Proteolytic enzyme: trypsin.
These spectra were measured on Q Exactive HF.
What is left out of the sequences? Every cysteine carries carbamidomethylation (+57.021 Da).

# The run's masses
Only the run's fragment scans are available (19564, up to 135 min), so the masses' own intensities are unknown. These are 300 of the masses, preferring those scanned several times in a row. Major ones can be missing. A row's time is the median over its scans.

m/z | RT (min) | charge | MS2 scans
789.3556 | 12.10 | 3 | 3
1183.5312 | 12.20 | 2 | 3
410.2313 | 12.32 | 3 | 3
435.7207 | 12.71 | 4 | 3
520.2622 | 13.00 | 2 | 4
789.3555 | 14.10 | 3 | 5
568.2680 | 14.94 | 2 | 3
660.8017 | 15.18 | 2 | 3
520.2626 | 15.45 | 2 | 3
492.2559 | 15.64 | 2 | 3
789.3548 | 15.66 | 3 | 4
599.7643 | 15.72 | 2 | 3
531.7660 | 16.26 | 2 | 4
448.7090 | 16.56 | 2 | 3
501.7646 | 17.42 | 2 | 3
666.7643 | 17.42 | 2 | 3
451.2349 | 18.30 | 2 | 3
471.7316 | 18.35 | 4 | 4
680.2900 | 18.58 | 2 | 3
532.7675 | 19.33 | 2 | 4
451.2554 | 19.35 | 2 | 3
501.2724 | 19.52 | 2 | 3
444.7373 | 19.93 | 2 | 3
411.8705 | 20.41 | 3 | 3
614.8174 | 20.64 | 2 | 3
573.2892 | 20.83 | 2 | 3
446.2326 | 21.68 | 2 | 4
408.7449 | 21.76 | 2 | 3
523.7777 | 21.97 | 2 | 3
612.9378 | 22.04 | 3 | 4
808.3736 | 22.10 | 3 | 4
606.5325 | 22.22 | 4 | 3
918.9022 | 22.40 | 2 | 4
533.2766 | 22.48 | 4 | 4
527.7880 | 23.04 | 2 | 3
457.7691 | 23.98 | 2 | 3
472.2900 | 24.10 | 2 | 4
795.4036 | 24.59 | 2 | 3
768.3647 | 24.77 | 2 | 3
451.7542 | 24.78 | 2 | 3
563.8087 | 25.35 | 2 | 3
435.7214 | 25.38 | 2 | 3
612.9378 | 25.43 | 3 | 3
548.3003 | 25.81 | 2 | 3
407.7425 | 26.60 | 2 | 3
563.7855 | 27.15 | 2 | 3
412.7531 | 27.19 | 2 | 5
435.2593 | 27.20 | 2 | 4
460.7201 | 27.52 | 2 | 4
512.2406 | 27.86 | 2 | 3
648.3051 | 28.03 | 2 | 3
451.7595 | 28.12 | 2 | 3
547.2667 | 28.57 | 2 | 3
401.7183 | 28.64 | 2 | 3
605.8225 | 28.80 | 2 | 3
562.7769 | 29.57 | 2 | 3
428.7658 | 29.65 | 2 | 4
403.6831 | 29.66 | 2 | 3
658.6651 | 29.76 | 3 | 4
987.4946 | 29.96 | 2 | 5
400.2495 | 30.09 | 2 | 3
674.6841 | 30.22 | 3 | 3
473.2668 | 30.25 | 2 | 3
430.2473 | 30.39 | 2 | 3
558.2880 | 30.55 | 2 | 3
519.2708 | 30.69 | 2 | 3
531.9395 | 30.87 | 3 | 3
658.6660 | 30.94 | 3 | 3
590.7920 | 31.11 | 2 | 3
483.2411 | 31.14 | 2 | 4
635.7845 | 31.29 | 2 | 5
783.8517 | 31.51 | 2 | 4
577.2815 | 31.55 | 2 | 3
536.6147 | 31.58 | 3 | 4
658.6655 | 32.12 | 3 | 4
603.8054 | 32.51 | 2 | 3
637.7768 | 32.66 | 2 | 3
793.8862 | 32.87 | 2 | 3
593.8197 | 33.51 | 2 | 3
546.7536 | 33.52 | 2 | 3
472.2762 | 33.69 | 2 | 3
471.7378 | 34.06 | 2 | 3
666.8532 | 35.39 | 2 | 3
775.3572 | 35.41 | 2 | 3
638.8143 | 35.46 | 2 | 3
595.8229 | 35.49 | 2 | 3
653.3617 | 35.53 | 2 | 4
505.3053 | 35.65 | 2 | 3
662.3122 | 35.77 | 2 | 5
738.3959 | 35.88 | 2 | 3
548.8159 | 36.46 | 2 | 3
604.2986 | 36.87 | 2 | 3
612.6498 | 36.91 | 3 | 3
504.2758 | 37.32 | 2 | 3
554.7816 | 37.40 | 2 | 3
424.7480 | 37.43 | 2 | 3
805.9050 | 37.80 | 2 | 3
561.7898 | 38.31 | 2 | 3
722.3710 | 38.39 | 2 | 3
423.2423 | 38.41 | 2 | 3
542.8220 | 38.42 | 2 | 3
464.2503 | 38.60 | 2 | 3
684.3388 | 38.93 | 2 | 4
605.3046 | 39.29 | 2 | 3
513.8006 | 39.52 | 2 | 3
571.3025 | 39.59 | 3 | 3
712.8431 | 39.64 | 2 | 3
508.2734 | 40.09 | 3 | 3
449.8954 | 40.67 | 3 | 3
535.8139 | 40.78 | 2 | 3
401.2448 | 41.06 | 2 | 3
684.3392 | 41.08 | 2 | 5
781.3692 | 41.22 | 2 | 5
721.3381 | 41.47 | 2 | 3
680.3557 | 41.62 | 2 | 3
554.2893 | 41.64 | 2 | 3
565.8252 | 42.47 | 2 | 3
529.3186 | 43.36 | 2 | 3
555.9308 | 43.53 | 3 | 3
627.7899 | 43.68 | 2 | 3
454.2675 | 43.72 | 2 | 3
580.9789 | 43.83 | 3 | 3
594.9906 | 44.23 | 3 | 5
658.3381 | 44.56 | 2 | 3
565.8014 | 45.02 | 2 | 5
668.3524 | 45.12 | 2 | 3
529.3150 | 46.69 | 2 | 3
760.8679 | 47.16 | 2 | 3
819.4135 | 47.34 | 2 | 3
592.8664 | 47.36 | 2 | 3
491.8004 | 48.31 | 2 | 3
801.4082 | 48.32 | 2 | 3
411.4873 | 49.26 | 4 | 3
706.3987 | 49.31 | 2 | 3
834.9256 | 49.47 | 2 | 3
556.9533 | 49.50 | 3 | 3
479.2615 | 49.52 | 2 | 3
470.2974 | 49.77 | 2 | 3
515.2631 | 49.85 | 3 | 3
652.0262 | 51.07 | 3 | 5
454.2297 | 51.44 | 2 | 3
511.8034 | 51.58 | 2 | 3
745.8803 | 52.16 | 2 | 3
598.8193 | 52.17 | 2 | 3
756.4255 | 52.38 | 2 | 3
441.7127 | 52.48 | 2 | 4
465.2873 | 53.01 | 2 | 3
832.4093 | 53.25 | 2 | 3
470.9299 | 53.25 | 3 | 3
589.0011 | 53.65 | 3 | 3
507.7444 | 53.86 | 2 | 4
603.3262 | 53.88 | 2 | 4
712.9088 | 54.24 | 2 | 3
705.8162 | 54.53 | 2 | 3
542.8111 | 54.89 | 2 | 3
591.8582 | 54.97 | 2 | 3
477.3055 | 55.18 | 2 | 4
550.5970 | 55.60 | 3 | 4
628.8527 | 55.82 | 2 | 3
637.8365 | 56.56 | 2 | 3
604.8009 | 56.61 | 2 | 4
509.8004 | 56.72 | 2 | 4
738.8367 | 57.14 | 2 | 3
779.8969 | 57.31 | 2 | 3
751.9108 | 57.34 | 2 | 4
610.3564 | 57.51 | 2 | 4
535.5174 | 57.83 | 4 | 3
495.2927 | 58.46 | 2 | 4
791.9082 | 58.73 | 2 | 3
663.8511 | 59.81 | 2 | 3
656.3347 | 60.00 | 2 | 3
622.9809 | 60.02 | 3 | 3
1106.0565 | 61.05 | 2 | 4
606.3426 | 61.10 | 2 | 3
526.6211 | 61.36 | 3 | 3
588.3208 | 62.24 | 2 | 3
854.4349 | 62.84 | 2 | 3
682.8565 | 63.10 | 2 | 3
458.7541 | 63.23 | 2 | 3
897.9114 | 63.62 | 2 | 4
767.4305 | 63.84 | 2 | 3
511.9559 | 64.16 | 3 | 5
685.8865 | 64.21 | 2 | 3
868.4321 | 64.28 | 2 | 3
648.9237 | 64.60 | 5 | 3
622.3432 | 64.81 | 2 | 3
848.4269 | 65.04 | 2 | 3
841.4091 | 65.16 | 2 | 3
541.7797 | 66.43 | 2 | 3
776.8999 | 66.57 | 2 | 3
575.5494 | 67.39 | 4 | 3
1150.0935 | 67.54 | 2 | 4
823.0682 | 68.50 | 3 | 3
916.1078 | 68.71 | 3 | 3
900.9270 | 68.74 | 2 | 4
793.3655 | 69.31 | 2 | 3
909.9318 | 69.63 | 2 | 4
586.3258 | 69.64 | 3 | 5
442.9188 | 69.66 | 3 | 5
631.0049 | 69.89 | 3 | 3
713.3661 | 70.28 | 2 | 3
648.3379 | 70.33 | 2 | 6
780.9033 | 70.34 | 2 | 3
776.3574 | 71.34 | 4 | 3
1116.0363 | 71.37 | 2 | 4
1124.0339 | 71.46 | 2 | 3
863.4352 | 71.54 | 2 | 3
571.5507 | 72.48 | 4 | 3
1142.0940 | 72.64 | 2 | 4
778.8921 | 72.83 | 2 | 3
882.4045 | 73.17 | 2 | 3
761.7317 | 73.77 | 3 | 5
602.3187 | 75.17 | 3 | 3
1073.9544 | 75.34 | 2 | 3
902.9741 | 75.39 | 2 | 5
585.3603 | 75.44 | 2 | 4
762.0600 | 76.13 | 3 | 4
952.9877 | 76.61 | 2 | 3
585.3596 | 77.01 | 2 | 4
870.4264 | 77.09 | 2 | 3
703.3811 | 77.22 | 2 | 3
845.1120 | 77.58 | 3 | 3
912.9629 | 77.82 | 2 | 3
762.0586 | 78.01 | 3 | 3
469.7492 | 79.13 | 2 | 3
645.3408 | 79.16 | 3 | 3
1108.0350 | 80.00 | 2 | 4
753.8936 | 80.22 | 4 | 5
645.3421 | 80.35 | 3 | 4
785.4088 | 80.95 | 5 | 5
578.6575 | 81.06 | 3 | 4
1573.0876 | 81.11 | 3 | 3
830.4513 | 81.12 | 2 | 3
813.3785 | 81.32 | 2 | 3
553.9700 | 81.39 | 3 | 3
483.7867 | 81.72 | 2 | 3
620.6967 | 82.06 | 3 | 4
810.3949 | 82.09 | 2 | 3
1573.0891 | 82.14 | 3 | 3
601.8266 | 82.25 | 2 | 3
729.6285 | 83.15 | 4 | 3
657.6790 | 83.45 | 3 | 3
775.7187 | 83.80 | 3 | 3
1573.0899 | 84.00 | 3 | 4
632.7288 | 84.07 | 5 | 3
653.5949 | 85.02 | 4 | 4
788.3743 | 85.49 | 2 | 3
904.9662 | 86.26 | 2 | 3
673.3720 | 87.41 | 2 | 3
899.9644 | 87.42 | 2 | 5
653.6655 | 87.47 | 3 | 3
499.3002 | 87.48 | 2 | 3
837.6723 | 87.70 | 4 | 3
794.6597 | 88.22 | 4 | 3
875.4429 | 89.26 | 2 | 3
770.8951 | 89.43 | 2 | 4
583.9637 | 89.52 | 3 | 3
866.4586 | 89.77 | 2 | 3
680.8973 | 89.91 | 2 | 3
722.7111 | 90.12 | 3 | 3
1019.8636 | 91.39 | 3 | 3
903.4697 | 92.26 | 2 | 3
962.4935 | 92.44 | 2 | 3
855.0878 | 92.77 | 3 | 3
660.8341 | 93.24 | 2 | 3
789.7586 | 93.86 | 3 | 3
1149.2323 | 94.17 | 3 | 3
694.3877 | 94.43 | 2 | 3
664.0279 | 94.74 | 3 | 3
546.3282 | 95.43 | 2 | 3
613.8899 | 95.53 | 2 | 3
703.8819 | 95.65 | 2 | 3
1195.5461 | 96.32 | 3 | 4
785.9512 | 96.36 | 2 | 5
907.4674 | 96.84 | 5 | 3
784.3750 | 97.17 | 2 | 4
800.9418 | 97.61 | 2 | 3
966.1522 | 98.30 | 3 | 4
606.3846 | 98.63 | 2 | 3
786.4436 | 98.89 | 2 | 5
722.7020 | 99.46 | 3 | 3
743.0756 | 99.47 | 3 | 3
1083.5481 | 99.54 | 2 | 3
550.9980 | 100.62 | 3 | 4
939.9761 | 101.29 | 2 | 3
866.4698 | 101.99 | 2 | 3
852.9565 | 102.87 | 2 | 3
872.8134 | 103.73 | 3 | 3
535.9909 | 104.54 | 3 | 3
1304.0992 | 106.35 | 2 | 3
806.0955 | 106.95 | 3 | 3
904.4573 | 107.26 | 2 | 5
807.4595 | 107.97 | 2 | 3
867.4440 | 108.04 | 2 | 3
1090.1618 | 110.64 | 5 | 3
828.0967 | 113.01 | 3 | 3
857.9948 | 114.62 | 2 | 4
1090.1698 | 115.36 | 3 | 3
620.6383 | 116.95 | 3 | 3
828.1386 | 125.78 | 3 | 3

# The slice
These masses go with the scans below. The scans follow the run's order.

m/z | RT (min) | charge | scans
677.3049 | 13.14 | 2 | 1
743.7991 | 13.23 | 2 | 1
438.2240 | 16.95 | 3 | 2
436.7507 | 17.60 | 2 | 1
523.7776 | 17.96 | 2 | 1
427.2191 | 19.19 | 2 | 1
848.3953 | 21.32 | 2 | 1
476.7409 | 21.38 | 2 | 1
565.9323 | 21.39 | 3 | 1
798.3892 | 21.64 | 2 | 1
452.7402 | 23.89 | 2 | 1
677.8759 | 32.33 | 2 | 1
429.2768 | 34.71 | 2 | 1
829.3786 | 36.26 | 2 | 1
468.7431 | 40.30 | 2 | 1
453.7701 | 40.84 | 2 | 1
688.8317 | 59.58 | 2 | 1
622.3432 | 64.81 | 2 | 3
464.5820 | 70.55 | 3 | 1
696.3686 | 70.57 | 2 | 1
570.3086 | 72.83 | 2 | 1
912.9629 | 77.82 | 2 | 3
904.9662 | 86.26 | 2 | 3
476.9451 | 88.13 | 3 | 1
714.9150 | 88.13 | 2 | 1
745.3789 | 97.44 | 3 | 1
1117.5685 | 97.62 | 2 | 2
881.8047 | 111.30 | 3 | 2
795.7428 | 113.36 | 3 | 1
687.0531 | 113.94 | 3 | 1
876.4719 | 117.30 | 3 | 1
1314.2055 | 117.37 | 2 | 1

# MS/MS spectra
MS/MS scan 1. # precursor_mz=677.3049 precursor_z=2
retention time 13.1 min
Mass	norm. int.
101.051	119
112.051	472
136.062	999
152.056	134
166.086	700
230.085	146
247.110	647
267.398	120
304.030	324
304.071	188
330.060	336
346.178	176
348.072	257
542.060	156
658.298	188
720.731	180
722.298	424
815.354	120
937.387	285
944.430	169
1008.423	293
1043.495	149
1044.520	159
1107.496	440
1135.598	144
Matched peaks: y6 at 722.298 | y8 +NT at 937.387 | y9 +A at 1008.423 | y10 +V at 1107.496 | b2 +VM(ox) at 247.110 | b3 +V at 346.178 | y6-64 at 658.298 | y9-64 at 944.430 | y10-64 at 1043.495
Assignment: VM(ox)VANTPM(ox)DTDK
Probability: 90%
Other possibilities: none in contention

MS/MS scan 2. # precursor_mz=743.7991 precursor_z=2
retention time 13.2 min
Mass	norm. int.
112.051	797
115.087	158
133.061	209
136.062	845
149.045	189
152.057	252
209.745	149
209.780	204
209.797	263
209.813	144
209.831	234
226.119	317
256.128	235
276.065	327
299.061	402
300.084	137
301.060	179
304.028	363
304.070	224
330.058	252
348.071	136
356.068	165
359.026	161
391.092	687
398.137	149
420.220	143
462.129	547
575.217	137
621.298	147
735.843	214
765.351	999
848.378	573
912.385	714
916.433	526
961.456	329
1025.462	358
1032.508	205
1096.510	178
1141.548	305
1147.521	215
Matched peaks: y4 at 420.220 | y6 +NS at 621.298 | y8 +GS at 765.351 | y9 +M(ox) at 912.385 | y10 +L at 1025.462 | y11 +A at 1096.510 | b2 +DC at 276.065 | b3 +D at 391.092 | b4 +A at 462.129 | b5 +L at 575.217 | y11-64 at 1032.508
Assignment: DCDALM(ox)GSNSSSAR
Probability: 99%
Other possibilities: none in contention

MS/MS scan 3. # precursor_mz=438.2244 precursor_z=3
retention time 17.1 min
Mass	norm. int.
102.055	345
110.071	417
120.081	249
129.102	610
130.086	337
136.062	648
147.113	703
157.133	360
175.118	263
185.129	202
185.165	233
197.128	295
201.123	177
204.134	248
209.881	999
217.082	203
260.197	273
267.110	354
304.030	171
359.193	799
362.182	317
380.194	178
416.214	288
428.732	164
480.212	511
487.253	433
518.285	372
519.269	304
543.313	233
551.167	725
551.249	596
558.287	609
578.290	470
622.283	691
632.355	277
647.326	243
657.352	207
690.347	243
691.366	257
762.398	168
Matched peaks: y1 +K at 147.113 | y4 +GM(ox)E at 480.212 | y5 +A at 551.249 | y6 +A at 622.283 | b5 at 578.290 | b6 +I at 691.366 | y1-18 at 129.102 | y1-17 at 130.086 | y3-64 at 359.193 | y5-64 at 487.253 | y6-64 at 558.287 | y8-17(2+) at 416.214 | internal HEL-18 at 362.182 | internal HEL at 380.194 | immonium E at 102.055 | immonium H at 110.071
Assignment: TPHELIAAGM(ox)EK
Probability: 90%
Other possibilities: none in contention

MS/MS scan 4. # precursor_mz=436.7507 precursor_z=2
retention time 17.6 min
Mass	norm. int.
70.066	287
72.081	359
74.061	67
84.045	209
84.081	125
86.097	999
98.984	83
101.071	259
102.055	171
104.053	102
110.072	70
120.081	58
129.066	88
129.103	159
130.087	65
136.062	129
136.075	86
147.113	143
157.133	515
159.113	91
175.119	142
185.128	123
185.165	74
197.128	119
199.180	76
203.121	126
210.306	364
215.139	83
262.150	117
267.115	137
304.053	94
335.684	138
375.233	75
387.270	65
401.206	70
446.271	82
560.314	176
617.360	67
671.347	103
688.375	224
Matched peaks: y1 +R at 175.119 | y2 +S at 262.150 | y3 +L at 375.233 | y4 +A at 446.271 | y5 +N at 560.314 | y6 +Q at 688.375 | b2 +AI at 185.128 | y6-17 at 671.347 | y6-18(2+) at 335.684 | a2 at 157.133 | immonium Q-17 at 84.045 | immonium L/I at 86.097 | immonium Q at 101.071
Assignment: AIQNALSR
Probability: 99%
Other possibilities: none in contention

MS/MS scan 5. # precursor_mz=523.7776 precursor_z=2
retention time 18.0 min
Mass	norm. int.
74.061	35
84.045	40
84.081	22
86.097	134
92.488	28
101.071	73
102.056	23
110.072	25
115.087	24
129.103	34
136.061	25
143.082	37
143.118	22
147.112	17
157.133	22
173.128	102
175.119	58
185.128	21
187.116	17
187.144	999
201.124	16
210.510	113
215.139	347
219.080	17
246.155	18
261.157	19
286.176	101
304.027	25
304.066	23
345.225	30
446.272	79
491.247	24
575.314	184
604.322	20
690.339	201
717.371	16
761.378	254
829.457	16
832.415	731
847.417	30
Matched peaks: y1 +R at 175.119 | y2 +A at 246.155 | y3 +V at 345.225 | y4 +T at 446.272 | y5 +E at 575.314 | y6 +D at 690.339 | y7 +A at 761.378 | y8 +A at 832.415 | b2 +TL at 215.139 | b3 +A at 286.176 | a1 at 74.061 | a2 at 187.144 | internal AA-28 at 115.087 | internal AA at 143.082 | internal LA-28 at 157.133 | internal TV-28 at 173.128 | internal LA at 185.128 | internal TV at 201.124 | immonium E-18 at 84.045 | immonium L/I at 86.097 | immonium E at 102.056
Assignment: TLAADETVAR
Probability: 99%
Other possibilities: none in contention

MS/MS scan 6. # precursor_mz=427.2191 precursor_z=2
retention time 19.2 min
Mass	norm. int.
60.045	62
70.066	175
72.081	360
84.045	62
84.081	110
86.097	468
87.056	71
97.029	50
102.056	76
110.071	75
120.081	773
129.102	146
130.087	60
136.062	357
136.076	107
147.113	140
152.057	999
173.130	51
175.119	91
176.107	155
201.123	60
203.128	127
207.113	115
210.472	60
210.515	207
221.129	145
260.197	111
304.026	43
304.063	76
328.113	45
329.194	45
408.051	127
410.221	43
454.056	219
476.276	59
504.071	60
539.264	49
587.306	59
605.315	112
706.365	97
Matched peaks: y1 +K at 147.113 | y2 +L at 260.197 | y4 +SE at 476.276 | y5 +E at 605.315 | y6 +T at 706.365 | y1-18 at 129.102 | y1-17 at 130.087 | y5-18 at 587.306 | a2 at 221.129 | immonium S at 60.045 | immonium E-18 at 84.045 | immonium K-17 at 84.081 | immonium L/I at 86.097 | immonium E at 102.056 | immonium F at 120.081
Assignment: FTESELK
Probability: 90%
Other possibilities: none in contention

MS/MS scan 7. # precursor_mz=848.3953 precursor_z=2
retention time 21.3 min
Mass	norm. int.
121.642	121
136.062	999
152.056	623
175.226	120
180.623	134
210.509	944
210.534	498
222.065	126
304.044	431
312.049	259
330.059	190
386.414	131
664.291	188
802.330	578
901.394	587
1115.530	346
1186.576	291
Matched peaks: y8 at 802.330 | y9 +V at 901.394 | y11 +TI at 1115.530 | y12 +A at 1186.576 | b7-18 at 664.291
Assignment: TSGTYATIVGHSDDGSK
Probability: 90%
Other possibilities: none in contention

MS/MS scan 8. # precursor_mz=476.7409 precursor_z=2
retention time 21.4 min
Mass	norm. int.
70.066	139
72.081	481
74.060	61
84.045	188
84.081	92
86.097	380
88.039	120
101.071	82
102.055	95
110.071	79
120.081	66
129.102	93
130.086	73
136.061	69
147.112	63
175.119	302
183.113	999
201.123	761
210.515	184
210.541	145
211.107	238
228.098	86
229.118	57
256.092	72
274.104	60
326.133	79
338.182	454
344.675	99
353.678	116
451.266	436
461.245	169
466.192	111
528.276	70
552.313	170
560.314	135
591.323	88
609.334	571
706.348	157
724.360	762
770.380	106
Matched peaks: y1 +R at 175.119 | y2 +Y at 338.182 | y3 +L at 451.266 | y4 +T at 552.313 | y5 +G at 609.334 | y6 +D at 724.360 | b2 +EV at 229.118 | y5-18 at 591.323 | y6-18 at 706.348 | y6-18(2+) at 353.678 | b2-18 at 211.107 | b3-18 at 326.133 | a1 at 102.055 | a2 at 201.123 | internal DGT-18 at 256.092 | internal DGT at 274.104 | immonium V at 72.081 | immonium T at 74.060 | immonium E-18 at 84.045 | immonium L/I at 86.097 | immonium D at 88.039
Assignment: EVDGTLYR
Probability: 99%
Other possibilities: none in contention

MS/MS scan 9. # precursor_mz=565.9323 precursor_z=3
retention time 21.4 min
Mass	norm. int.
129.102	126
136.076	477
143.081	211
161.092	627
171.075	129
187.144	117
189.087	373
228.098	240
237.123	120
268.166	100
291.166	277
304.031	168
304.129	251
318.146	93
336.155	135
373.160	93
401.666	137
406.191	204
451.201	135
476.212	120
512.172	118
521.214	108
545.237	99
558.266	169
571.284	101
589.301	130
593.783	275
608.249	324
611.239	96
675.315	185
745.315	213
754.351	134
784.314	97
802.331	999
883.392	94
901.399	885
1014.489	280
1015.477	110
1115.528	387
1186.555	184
Same neutral mass as scan 7, in a different charge state and at about the same time. Recurring here: scan 7's y8, y9, y11 and y12.
Matched peaks: y3 +GSK at 291.166 | y4 +D at 406.191 | y5 +D at 521.214 | y6 +S at 608.249 | y7 +H at 745.315 | y7(2+) at 373.160 | y8 +G at 802.331 | y8(2+) at 401.666 | y9 +V at 901.399 | y9(2+) at 451.201 | y10 +I at 1014.489 | y11 +T at 1115.528 | y11(2+) at 558.266 | y12 +A at 1186.555 | y12(2+) at 593.783 | y13(2+) +Y at 675.315 | y15(2+) +GT at 754.351 | b2 +TS at 189.087 | y1-18 at 129.102 | y8-18 at 784.314 | y9-18 at 883.392 | b2-18 at 171.075 | b3-18 at 228.098 | a2 at 161.092 | internal TYA-18 at 318.146 | internal TYA at 336.155 | immonium Y at 136.076
Assignment: TSGTYATIVGHSDDGSK
Probability: 99%
Other possibilities: none in contention

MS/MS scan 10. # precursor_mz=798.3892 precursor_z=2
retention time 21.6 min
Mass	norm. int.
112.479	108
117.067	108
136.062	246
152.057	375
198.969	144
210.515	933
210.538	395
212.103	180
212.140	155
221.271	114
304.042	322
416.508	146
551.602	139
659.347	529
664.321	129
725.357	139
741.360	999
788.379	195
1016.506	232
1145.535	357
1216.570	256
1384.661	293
Matched peaks: y6 at 659.347 | y7 +E at 788.379 | y9 +EV at 1016.506 | y10 +E at 1145.535 | y11 +A at 1216.570 | y13 +PA at 1384.661 | y14(2+) +P at 741.360 | b3 +GGP at 212.103
Assignment: GGPPAAEEVEPQTASR
Probability: 90%
Other possibilities: none in contention

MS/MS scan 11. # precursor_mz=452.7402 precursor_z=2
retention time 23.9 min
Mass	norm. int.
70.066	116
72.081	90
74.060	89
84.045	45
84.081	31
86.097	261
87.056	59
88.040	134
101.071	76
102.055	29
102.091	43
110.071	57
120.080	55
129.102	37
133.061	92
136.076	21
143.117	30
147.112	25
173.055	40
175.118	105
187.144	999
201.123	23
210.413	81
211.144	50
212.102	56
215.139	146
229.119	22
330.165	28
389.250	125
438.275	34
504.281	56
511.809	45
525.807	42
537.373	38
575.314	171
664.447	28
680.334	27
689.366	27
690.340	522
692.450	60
Matched peaks: y1 +R at 175.118 | y3 +TL at 389.250 | y4 +D at 504.281 | y5 +A at 575.314 | y6 +D at 690.340 | b2 +TL at 215.139 | b3 +D at 330.165 | a1 at 74.060 | a2 at 187.144 | internal LD-28 at 201.123 | internal LD at 229.119 | immonium L/I at 86.097 | immonium D at 88.040
Assignment: TLDADTLR
Probability: 99%
Other possibilities: none in contention

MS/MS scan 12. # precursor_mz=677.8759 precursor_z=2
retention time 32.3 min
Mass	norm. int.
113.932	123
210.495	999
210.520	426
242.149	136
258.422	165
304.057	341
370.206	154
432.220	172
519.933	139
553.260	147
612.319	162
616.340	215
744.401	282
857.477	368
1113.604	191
Matched peaks: y4 at 432.220 | y6 +AI at 616.340 | y7 +Q at 744.401 | y8 +L at 857.477 | y10 +QQ at 1113.604 | b2 +LQ at 242.149 | b3 +Q at 370.206 | y11-18(2+) at 612.319
Assignment: LQQQLQAIGAER
Probability: 99%
Other possibilities: none in contention

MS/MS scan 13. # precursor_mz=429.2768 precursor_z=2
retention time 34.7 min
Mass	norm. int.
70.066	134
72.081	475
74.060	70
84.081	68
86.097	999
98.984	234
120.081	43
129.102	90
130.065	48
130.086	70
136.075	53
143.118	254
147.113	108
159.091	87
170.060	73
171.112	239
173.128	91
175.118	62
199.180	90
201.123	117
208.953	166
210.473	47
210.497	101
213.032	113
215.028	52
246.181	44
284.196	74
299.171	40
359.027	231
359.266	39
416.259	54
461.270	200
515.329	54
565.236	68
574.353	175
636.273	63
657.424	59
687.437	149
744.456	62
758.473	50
Matched peaks: y1 +K at 147.113 | y2 +V at 246.181 | y5 +GGT at 461.270 | y6 +L at 574.353 | y7 +L at 687.437 | y8 +A at 758.473 | b2 +VA at 171.112 | b3 +L at 284.196 | y1-18 at 129.102 | y1-17 at 130.086 | a2 at 143.118 | internal TV-28 at 173.128 | internal TV at 201.123 | immonium V at 72.081 | immonium T at 74.060 | immonium K-17 at 84.081 | immonium L/I at 86.097
Assignment: VALLGGTVK
Probability: 99%
Other possibilities: none in contention

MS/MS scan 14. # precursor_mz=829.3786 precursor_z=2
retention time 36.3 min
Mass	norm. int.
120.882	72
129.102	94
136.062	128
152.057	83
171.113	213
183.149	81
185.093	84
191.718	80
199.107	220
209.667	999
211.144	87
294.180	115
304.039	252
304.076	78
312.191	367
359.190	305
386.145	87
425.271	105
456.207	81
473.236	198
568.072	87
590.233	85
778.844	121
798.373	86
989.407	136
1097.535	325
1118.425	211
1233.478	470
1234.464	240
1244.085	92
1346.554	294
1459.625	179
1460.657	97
Matched peaks: y3 +PDK at 359.190 | y4 +N at 473.236 | y8 at 989.407 | y10 +DE at 1233.478 | y11 +L at 1346.554 | y12 +L at 1459.625 | y13(2+) +P at 778.844 | b2 +TP at 199.107 | b3 +L at 312.191 | b4 +L at 425.271 | b7 +DEE at 798.373 | y1-18 at 129.102 | y4-17 at 456.207 | b3-18 at 294.180 | a2 at 171.113 | internal PL-28 at 183.149 | internal PL at 211.144
Assignment: TPLLDEEEEENPDK
Probability: 99%
Other possibilities: none in contention

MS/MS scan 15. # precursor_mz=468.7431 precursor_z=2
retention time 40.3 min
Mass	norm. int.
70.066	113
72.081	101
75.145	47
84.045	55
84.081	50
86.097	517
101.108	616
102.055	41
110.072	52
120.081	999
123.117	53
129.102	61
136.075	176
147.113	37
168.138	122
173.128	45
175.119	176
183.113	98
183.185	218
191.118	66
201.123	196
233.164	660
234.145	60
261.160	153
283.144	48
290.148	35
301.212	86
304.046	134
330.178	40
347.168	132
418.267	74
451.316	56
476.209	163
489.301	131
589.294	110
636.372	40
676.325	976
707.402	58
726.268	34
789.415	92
Matched peaks: y1 +R at 175.119 | y2 +D at 290.148 | y3 +G at 347.168 | y4 +E at 476.209 | y5 +L at 589.294 | y6 +S at 676.325 | y7 +L at 789.415 | b2 +FL at 261.160 | b3-18 at 330.178 | a2 at 233.164 | internal LS-28 at 173.128 | internal LS-18 at 183.113 | internal LS at 201.123 | immonium E-18 at 84.045 | immonium L/I at 86.097 | immonium E at 102.055 | immonium F at 120.081
Assignment: FLSLEGDR
Probability: 99%
Other possibilities: none in contention

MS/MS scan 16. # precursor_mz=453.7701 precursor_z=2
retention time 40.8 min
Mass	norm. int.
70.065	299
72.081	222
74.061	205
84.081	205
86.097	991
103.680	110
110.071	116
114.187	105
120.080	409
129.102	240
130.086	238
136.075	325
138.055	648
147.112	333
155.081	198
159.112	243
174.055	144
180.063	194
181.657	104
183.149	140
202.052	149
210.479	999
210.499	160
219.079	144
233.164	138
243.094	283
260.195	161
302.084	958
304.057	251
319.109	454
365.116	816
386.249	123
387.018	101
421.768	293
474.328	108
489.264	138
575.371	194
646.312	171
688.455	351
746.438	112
Matched peaks: y1 +K at 147.112 | y2 +L at 260.195 | y4 +TL at 474.328 | y5 +T at 575.371 | y6 +L at 688.455 | b2 +AM(ox) at 219.079 | y1-18 at 129.102 | y1-17 at 130.086 | b2-64 at 155.081 | parent-64(2+) at 421.768 | immonium T at 74.061 | immonium K-17 at 84.081 | immonium L/I at 86.097
Assignment: AM(ox)LTTLLK
Probability: 99%
Other possibilities: none in contention

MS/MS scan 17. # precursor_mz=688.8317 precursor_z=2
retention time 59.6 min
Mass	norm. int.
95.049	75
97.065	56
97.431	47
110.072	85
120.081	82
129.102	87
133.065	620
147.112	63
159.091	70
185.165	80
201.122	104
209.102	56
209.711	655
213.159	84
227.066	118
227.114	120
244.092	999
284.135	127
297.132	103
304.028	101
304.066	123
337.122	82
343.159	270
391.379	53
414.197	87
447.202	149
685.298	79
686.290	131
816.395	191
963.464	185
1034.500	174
Matched peaks: y2 +HA at 227.114 | y3 +G at 284.135 | y4 +Y at 447.202 | y7 +LQQ at 816.395 | y8 +F at 963.464 | y9 +A at 1034.500 | b2 +DQ at 244.092 | b3 +V at 343.159 | b4 +A at 414.197 | y2-18 at 209.102 | y6-17 at 686.290 | b2-17 at 227.066 | immonium H at 110.072 | immonium F at 120.081
Assignment: DQVAFLQQYGHA
Probability: 99%
Other possibilities: none in contention

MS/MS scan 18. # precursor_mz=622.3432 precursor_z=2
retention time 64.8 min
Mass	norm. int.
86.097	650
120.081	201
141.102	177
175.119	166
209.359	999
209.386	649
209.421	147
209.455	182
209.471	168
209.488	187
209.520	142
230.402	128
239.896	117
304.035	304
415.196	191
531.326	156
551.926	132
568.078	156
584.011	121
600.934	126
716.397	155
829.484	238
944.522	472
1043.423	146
Matched peaks: y1 +R at 175.119 | y5 at 531.326 | y7 +NA at 716.397 | y8 +L at 829.484 | y9 +D at 944.522 | b3 +LWD at 415.196 | immonium L/I at 86.097
Assignment: LWDLNAGVTVR
Probability: 99%
Other possibilities: none in contention

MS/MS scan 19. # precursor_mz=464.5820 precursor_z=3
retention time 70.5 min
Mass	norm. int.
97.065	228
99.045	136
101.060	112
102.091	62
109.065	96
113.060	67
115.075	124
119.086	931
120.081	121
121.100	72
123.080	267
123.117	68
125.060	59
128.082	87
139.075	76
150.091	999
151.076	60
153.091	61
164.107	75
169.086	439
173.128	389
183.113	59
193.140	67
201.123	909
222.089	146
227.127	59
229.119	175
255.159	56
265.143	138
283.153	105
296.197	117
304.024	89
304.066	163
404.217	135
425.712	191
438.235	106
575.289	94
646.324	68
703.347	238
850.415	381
Matched peaks: y4 at 438.235 | y5 +H at 575.289 | y6 +A at 646.324 | y7 +G at 703.347 | y8 +F at 850.415 | y8(2+) at 425.712 | b2 +DL at 229.119 | a2 at 201.123 | immonium F at 120.081
Assignment: DLISIFGAHGYAK
Probability: 99%
Other possibilities: none in contention

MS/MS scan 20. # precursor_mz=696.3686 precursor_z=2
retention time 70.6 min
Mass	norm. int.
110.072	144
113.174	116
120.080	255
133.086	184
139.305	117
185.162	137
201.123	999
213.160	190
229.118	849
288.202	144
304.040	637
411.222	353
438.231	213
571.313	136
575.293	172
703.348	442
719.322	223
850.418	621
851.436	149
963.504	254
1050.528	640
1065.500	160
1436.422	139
The same neutral mass as scan 19, in a different charge state and at about the same time. The peaks in common include scan 19's b2, y4, y5, y7 and y8.
Matched peaks: y4 at 438.231 | y5 +H at 575.293 | y7 +GA at 703.348 | y8 +F at 850.418 | y9 +I at 963.504 | y10 +S at 1050.528 | b2 +DL at 229.118 | b4-18 at 411.222 | a2 at 201.123 | immonium H at 110.072 | immonium F at 120.080
Assignment: DLISIFGAHGYAK
Probability: 99%
Other possibilities: none in contention

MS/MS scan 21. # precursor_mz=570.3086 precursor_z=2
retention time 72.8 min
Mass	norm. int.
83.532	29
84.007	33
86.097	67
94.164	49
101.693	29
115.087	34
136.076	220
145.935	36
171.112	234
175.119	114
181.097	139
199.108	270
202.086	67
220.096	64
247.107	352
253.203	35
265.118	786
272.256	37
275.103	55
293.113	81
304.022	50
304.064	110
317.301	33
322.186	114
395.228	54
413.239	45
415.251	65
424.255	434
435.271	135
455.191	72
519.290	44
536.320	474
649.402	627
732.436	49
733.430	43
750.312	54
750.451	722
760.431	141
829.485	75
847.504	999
Matched peaks: y1 +R at 175.119 | y2 +F at 322.186 | y3 +L at 435.271 | y4 +T at 536.320 | y5 +L at 649.402 | y6 +T at 750.451 | y7 +P at 847.504 | y7(2+) at 424.255 | b2 +EY at 293.113 | y4-17 at 519.290 | y6-18 at 732.436 | y6-17 at 733.430 | y7-18 at 829.485 | y7-18(2+) at 415.251 | b2-18 at 275.103 | a2 at 265.118 | internal PT-28 at 171.112 | internal PT-18 at 181.097 | internal PT at 199.108 | internal PTLT at 413.239 | immonium L/I at 86.097 | immonium Y at 136.076
Assignment: EYPTLTLFR
Probability: 99%
Other possibilities: none in contention

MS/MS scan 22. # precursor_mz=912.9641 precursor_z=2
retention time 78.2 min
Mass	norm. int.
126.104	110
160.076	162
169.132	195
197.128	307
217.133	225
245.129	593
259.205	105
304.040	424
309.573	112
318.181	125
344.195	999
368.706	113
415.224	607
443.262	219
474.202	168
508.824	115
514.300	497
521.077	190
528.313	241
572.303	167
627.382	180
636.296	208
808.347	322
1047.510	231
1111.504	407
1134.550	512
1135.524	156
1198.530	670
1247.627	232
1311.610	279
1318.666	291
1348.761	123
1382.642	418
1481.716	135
Matched peaks: y5 at 636.296 | y7 +GD at 808.347 | y10 +GFV at 1111.504 | y11 +S at 1198.530 | y12 +I at 1311.610 | y13 +A at 1382.642 | y14 +V at 1481.716 | b2 +VP at 197.128 | b3 +F at 344.195 | b4 +V at 443.262 | b5 +A at 514.300 | b6 +I at 627.382 | y5-64 at 572.303 | a2 at 169.132 | internal PF-28 at 217.133 | internal PF at 245.129 | internal FVA at 318.181 | internal PFVAI at 528.313
Assignment: VPFVAISGFVGDNM(ox)VEK
Probability: 99%
Other possibilities: none in contention

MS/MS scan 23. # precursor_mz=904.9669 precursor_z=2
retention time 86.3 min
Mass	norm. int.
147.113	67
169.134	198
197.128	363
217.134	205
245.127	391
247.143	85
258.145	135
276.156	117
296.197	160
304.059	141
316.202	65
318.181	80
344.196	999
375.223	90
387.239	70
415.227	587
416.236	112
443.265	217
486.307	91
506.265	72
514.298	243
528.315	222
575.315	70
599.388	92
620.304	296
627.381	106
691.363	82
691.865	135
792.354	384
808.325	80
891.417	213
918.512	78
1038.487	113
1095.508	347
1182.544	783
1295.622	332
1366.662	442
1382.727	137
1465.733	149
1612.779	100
Compared with scan 22, the neutral mass is about 15.99 Da lighter. Recurring here: scan 22's b2, b3, b4, b5 and b6. Moved by the same mass: scan 22's y5 to 620.304, y7 to 792.354, y10 to 1095.508, y11 to 1182.544, y12 to 1295.622.
Matched peaks: y1 +K at 147.113 | y2 +E at 276.156 | y3 +V at 375.223 | y4 +M at 506.265 | y5 +N at 620.304 | y7 +GD at 792.354 | y8 +V at 891.417 | y9 +F at 1038.487 | y10 +G at 1095.508 | y11 +S at 1182.544 | y12 +I at 1295.622 | y13 +A at 1366.662 | y14 +V at 1465.733 | y15 +F at 1612.779 | b2 +VP at 197.128 | b3 +F at 344.196 | b4 +V at 443.265 | b5 +A at 514.298 | b6 +I at 627.381 | b9 +SGF at 918.512 | y2-18 at 258.145 | a2 at 169.134 | a3 at 316.202 | a5 at 486.307 | a6 at 599.388 | internal PF-28 at 217.134 | internal PF at 245.127 | internal FV at 247.143 | internal FVA at 318.181 | internal PFVAI at 528.315
Assignment: VPFVAISGFVGDNMVEK
Probability: 99%
Other possibilities: none in contention

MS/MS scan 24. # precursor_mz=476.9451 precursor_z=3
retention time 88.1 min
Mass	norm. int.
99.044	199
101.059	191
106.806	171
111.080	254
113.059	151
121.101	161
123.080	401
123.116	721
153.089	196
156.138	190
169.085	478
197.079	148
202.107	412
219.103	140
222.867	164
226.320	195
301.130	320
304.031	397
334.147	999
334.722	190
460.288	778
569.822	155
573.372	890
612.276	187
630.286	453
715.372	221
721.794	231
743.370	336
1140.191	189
Matched peaks: y4 at 460.288 | y5 +L at 573.372 | b2 +HY at 301.130 | b5 +TLD at 630.286 | b6 +L at 743.370 | y6-18(2+) at 334.722 | b5-18 at 612.276 | a6 at 715.372
Assignment: HYTLDLLLTALR
Probability: 90%
Other possibilities: none in contention

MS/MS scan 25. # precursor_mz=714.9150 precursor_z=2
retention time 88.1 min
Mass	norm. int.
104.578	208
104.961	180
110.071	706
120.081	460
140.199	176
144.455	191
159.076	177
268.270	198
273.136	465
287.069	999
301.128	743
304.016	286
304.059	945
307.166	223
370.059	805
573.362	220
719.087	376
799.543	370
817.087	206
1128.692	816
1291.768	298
Matched peaks: y5 at 573.362 | y7 +LL at 799.543 | y10 +TLD at 1128.692 | y11 +Y at 1291.768 | b2 +HY at 301.128 | a2 at 273.136 | immonium H at 110.071
Assignment: HYTLDLLLTALR
Probability: 90%
Other possibilities: none in contention

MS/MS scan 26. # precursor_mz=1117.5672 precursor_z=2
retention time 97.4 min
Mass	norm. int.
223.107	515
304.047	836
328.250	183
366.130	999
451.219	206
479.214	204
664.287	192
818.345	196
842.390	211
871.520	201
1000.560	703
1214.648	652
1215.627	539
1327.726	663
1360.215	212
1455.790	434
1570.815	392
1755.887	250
Matched peaks: y7 at 871.520 | y8 +E at 1000.560 | y10 +DV at 1214.648 | y11 +I at 1327.726 | y13 +GA at 1455.790 | y14 +D at 1570.815 | y16 +NA at 1755.887 | b3 +SYD at 366.130 | b4 +L at 479.214 | b6 +NA at 664.287 | a2 at 223.107
Assignment: SYDLNADGAIDVEELQQIIK
Probability: 90%
Other possibilities: none in contention

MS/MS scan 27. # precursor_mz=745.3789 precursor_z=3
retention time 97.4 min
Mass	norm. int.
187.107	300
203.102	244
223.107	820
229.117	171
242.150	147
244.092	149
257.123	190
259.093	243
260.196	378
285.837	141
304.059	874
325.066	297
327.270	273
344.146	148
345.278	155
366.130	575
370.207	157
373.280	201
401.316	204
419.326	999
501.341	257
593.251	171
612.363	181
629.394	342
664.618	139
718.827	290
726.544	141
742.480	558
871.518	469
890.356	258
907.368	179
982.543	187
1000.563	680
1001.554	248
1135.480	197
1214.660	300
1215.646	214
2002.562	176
Same neutral mass as scan 26, at another charge and at about the same time. Recurring here: scan 26's b3, y7, y8 and y10.
Matched peaks: y2 +IK at 260.196 | y3 +I at 373.280 | y4 +Q at 501.341 | y5 +Q at 629.394 | y6 +L at 742.480 | y7 +E at 871.518 | y8 +E at 1000.563 | y10 +DV at 1214.660 | b3 +SYD at 366.130 | b5 +LN at 593.251 | b9 at 907.368 | b11 +ID at 1135.480 | y5-17 at 612.363 | y8-18 at 982.543 | b9-17 at 890.356 | a2 at 223.107 | internal DL at 229.117 | internal LQ at 242.150 | internal ADG at 244.092 | internal QQ at 257.123 | internal EE at 259.093 | internal DVE at 344.146 | internal LQQ at 370.207
Assignment: SYDLNADGAIDVEELQQIIK
Probability: 99%
Other possibilities: none in contention

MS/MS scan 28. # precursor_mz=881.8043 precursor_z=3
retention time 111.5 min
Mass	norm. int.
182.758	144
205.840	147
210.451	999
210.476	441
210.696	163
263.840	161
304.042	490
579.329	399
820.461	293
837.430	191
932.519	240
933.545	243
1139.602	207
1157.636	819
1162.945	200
Matched peaks: y8 at 932.519 | y10 +PQ at 1157.636 | y10(2+) at 579.329 | b8 at 820.461 | b9 +L at 933.545
Assignment: LPPDVQVALFSATM(ox)PQDILELTTK
Probability: 60%
Other possibilities: none in contention

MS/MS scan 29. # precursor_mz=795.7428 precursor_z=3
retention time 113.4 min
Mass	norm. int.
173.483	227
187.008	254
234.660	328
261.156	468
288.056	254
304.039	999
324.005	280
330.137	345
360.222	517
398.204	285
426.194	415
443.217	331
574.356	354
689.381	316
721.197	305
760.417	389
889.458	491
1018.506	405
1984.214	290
Matched peaks: y2 +NK at 261.156 | y3 +V at 360.222 | y5 +TI at 574.356 | y6 +D at 689.381 | y7 +A at 760.417 | y8 +E at 889.458 | y9 +E at 1018.506 | b4 at 330.137 | b5 +L at 443.217 | b5-17 at 426.194
Assignment: GSNALIQQLLEAEEEADTIVNK
Probability: 90%
Other possibilities: none in contention

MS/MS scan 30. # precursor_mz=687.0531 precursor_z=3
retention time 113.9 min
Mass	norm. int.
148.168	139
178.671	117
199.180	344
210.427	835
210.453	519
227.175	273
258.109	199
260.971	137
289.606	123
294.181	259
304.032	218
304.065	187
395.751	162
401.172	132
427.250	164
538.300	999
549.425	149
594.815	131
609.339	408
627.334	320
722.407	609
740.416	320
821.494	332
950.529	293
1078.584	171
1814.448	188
Matched peaks: y2 +FK at 294.181 | y4 +PF at 538.300 | y5 +A at 609.339 | y7 +VI at 821.494 | y8 +E at 950.529 | y9 +Q at 1078.584 | b2 +IL at 227.175 | b7 at 740.416 | y10-18(2+) at 594.815 | b7-18 at 722.407 | a2 at 199.180 | internal QE at 258.109
Assignment: ILLAEEAIQQEVIAPFFK
Probability: 90%
Other possibilities: none in contention

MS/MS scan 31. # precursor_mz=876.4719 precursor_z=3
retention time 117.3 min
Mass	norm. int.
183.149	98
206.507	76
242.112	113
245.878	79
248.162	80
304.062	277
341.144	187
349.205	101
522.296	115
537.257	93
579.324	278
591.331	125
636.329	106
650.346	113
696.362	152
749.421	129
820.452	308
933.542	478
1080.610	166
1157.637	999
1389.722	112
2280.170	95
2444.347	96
Matched peaks: y2 +TK at 248.162 | y3 +T at 349.205 | y5 +EL at 591.331 | y10 at 1157.637 | y10(2+) at 579.324 | y12 +TM at 1389.722 | b5 at 522.296 | b6 +Q at 650.346 | b7 +V at 749.421 | b8 +A at 820.452 | b9 +L at 933.542 | b10 +F at 1080.610 | y11-17(2+) at 636.329 | a2 at 183.149 | internal PQD at 341.144
Assignment: LPPDVQVALFSATMPQDILELTTK
Probability: 90%
Other possibilities: none in contention

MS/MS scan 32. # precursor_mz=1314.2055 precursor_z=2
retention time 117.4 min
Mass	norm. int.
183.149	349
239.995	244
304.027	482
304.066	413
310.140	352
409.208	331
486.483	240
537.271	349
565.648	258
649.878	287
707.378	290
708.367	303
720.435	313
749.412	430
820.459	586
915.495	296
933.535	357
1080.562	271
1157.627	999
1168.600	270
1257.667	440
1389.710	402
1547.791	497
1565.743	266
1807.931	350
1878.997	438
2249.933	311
The same neutral mass as scan 31, in a different charge state and at about the same time. Recurring here: scan 31's b7, b8, b9, y10 and y12.
Matched peaks: y10 at 1157.627 | y12 +TM at 1389.710 | y14 +SA at 1547.791 | y16 +LF at 1807.931 | y17 +A at 1878.997 | y23(2+) at 1257.667 | b7 at 749.412 | b8 +A at 820.459 | b9 +L at 933.535 | y8-17 at 915.495 | a2 at 183.149 | internal PPD at 310.140 | internal PPDV at 409.208
Assignment: LPPDVQVALFSATMPQDILELTTK
Probability: 90%
Other possibilities: none in contention

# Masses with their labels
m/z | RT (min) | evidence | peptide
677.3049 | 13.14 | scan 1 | VM(ox)VANTPM(ox)DTDK
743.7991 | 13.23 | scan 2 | DCDALM(ox)GSNSSSAR
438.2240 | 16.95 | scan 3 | TPHELIAAGM(ox)EK
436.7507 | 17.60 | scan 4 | AIQNALSR
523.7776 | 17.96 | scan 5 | TLAADETVAR
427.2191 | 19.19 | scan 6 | FTESELK
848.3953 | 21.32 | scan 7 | TSGTYATIVGHSDDGSK
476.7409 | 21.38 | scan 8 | EVDGTLYR
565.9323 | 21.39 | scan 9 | TSGTYATIVGHSDDGSK
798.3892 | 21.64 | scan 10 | GGPPAAEEVEPQTASR
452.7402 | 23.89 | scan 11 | TLDADTLR
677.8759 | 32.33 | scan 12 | LQQQLQAIGAER
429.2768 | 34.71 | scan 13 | VALLGGTVK
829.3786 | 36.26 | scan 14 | TPLLDEEEEENPDK
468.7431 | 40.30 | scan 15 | FLSLEGDR
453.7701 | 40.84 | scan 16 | AM(ox)LTTLLK
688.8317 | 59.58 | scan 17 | DQVAFLQQYGHA
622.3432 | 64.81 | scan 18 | LWDLNAGVTVR
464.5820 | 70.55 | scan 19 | DLISIFGAHGYAK
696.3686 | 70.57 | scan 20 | DLISIFGAHGYAK
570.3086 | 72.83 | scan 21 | EYPTLTLFR
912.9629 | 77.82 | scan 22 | VPFVAISGFVGDNM(ox)VEK
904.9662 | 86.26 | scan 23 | VPFVAISGFVGDNMVEK
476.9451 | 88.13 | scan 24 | HYTLDLLLTALR
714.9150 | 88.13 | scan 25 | HYTLDLLLTALR
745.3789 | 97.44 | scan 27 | SYDLNADGAIDVEELQQIIK
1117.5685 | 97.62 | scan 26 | SYDLNADGAIDVEELQQIIK
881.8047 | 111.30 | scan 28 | LPPDVQVALFSATM(ox)PQDILELTTK (uncertain)
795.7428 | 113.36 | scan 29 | GSNALIQQLLEAEEEADTIVNK
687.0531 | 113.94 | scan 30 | ILLAEEAIQQEVIAPFFK
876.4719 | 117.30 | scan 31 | LPPDVQVALFSATMPQDILELTTK
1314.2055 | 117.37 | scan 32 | LPPDVQVALFSATMPQDILELTTK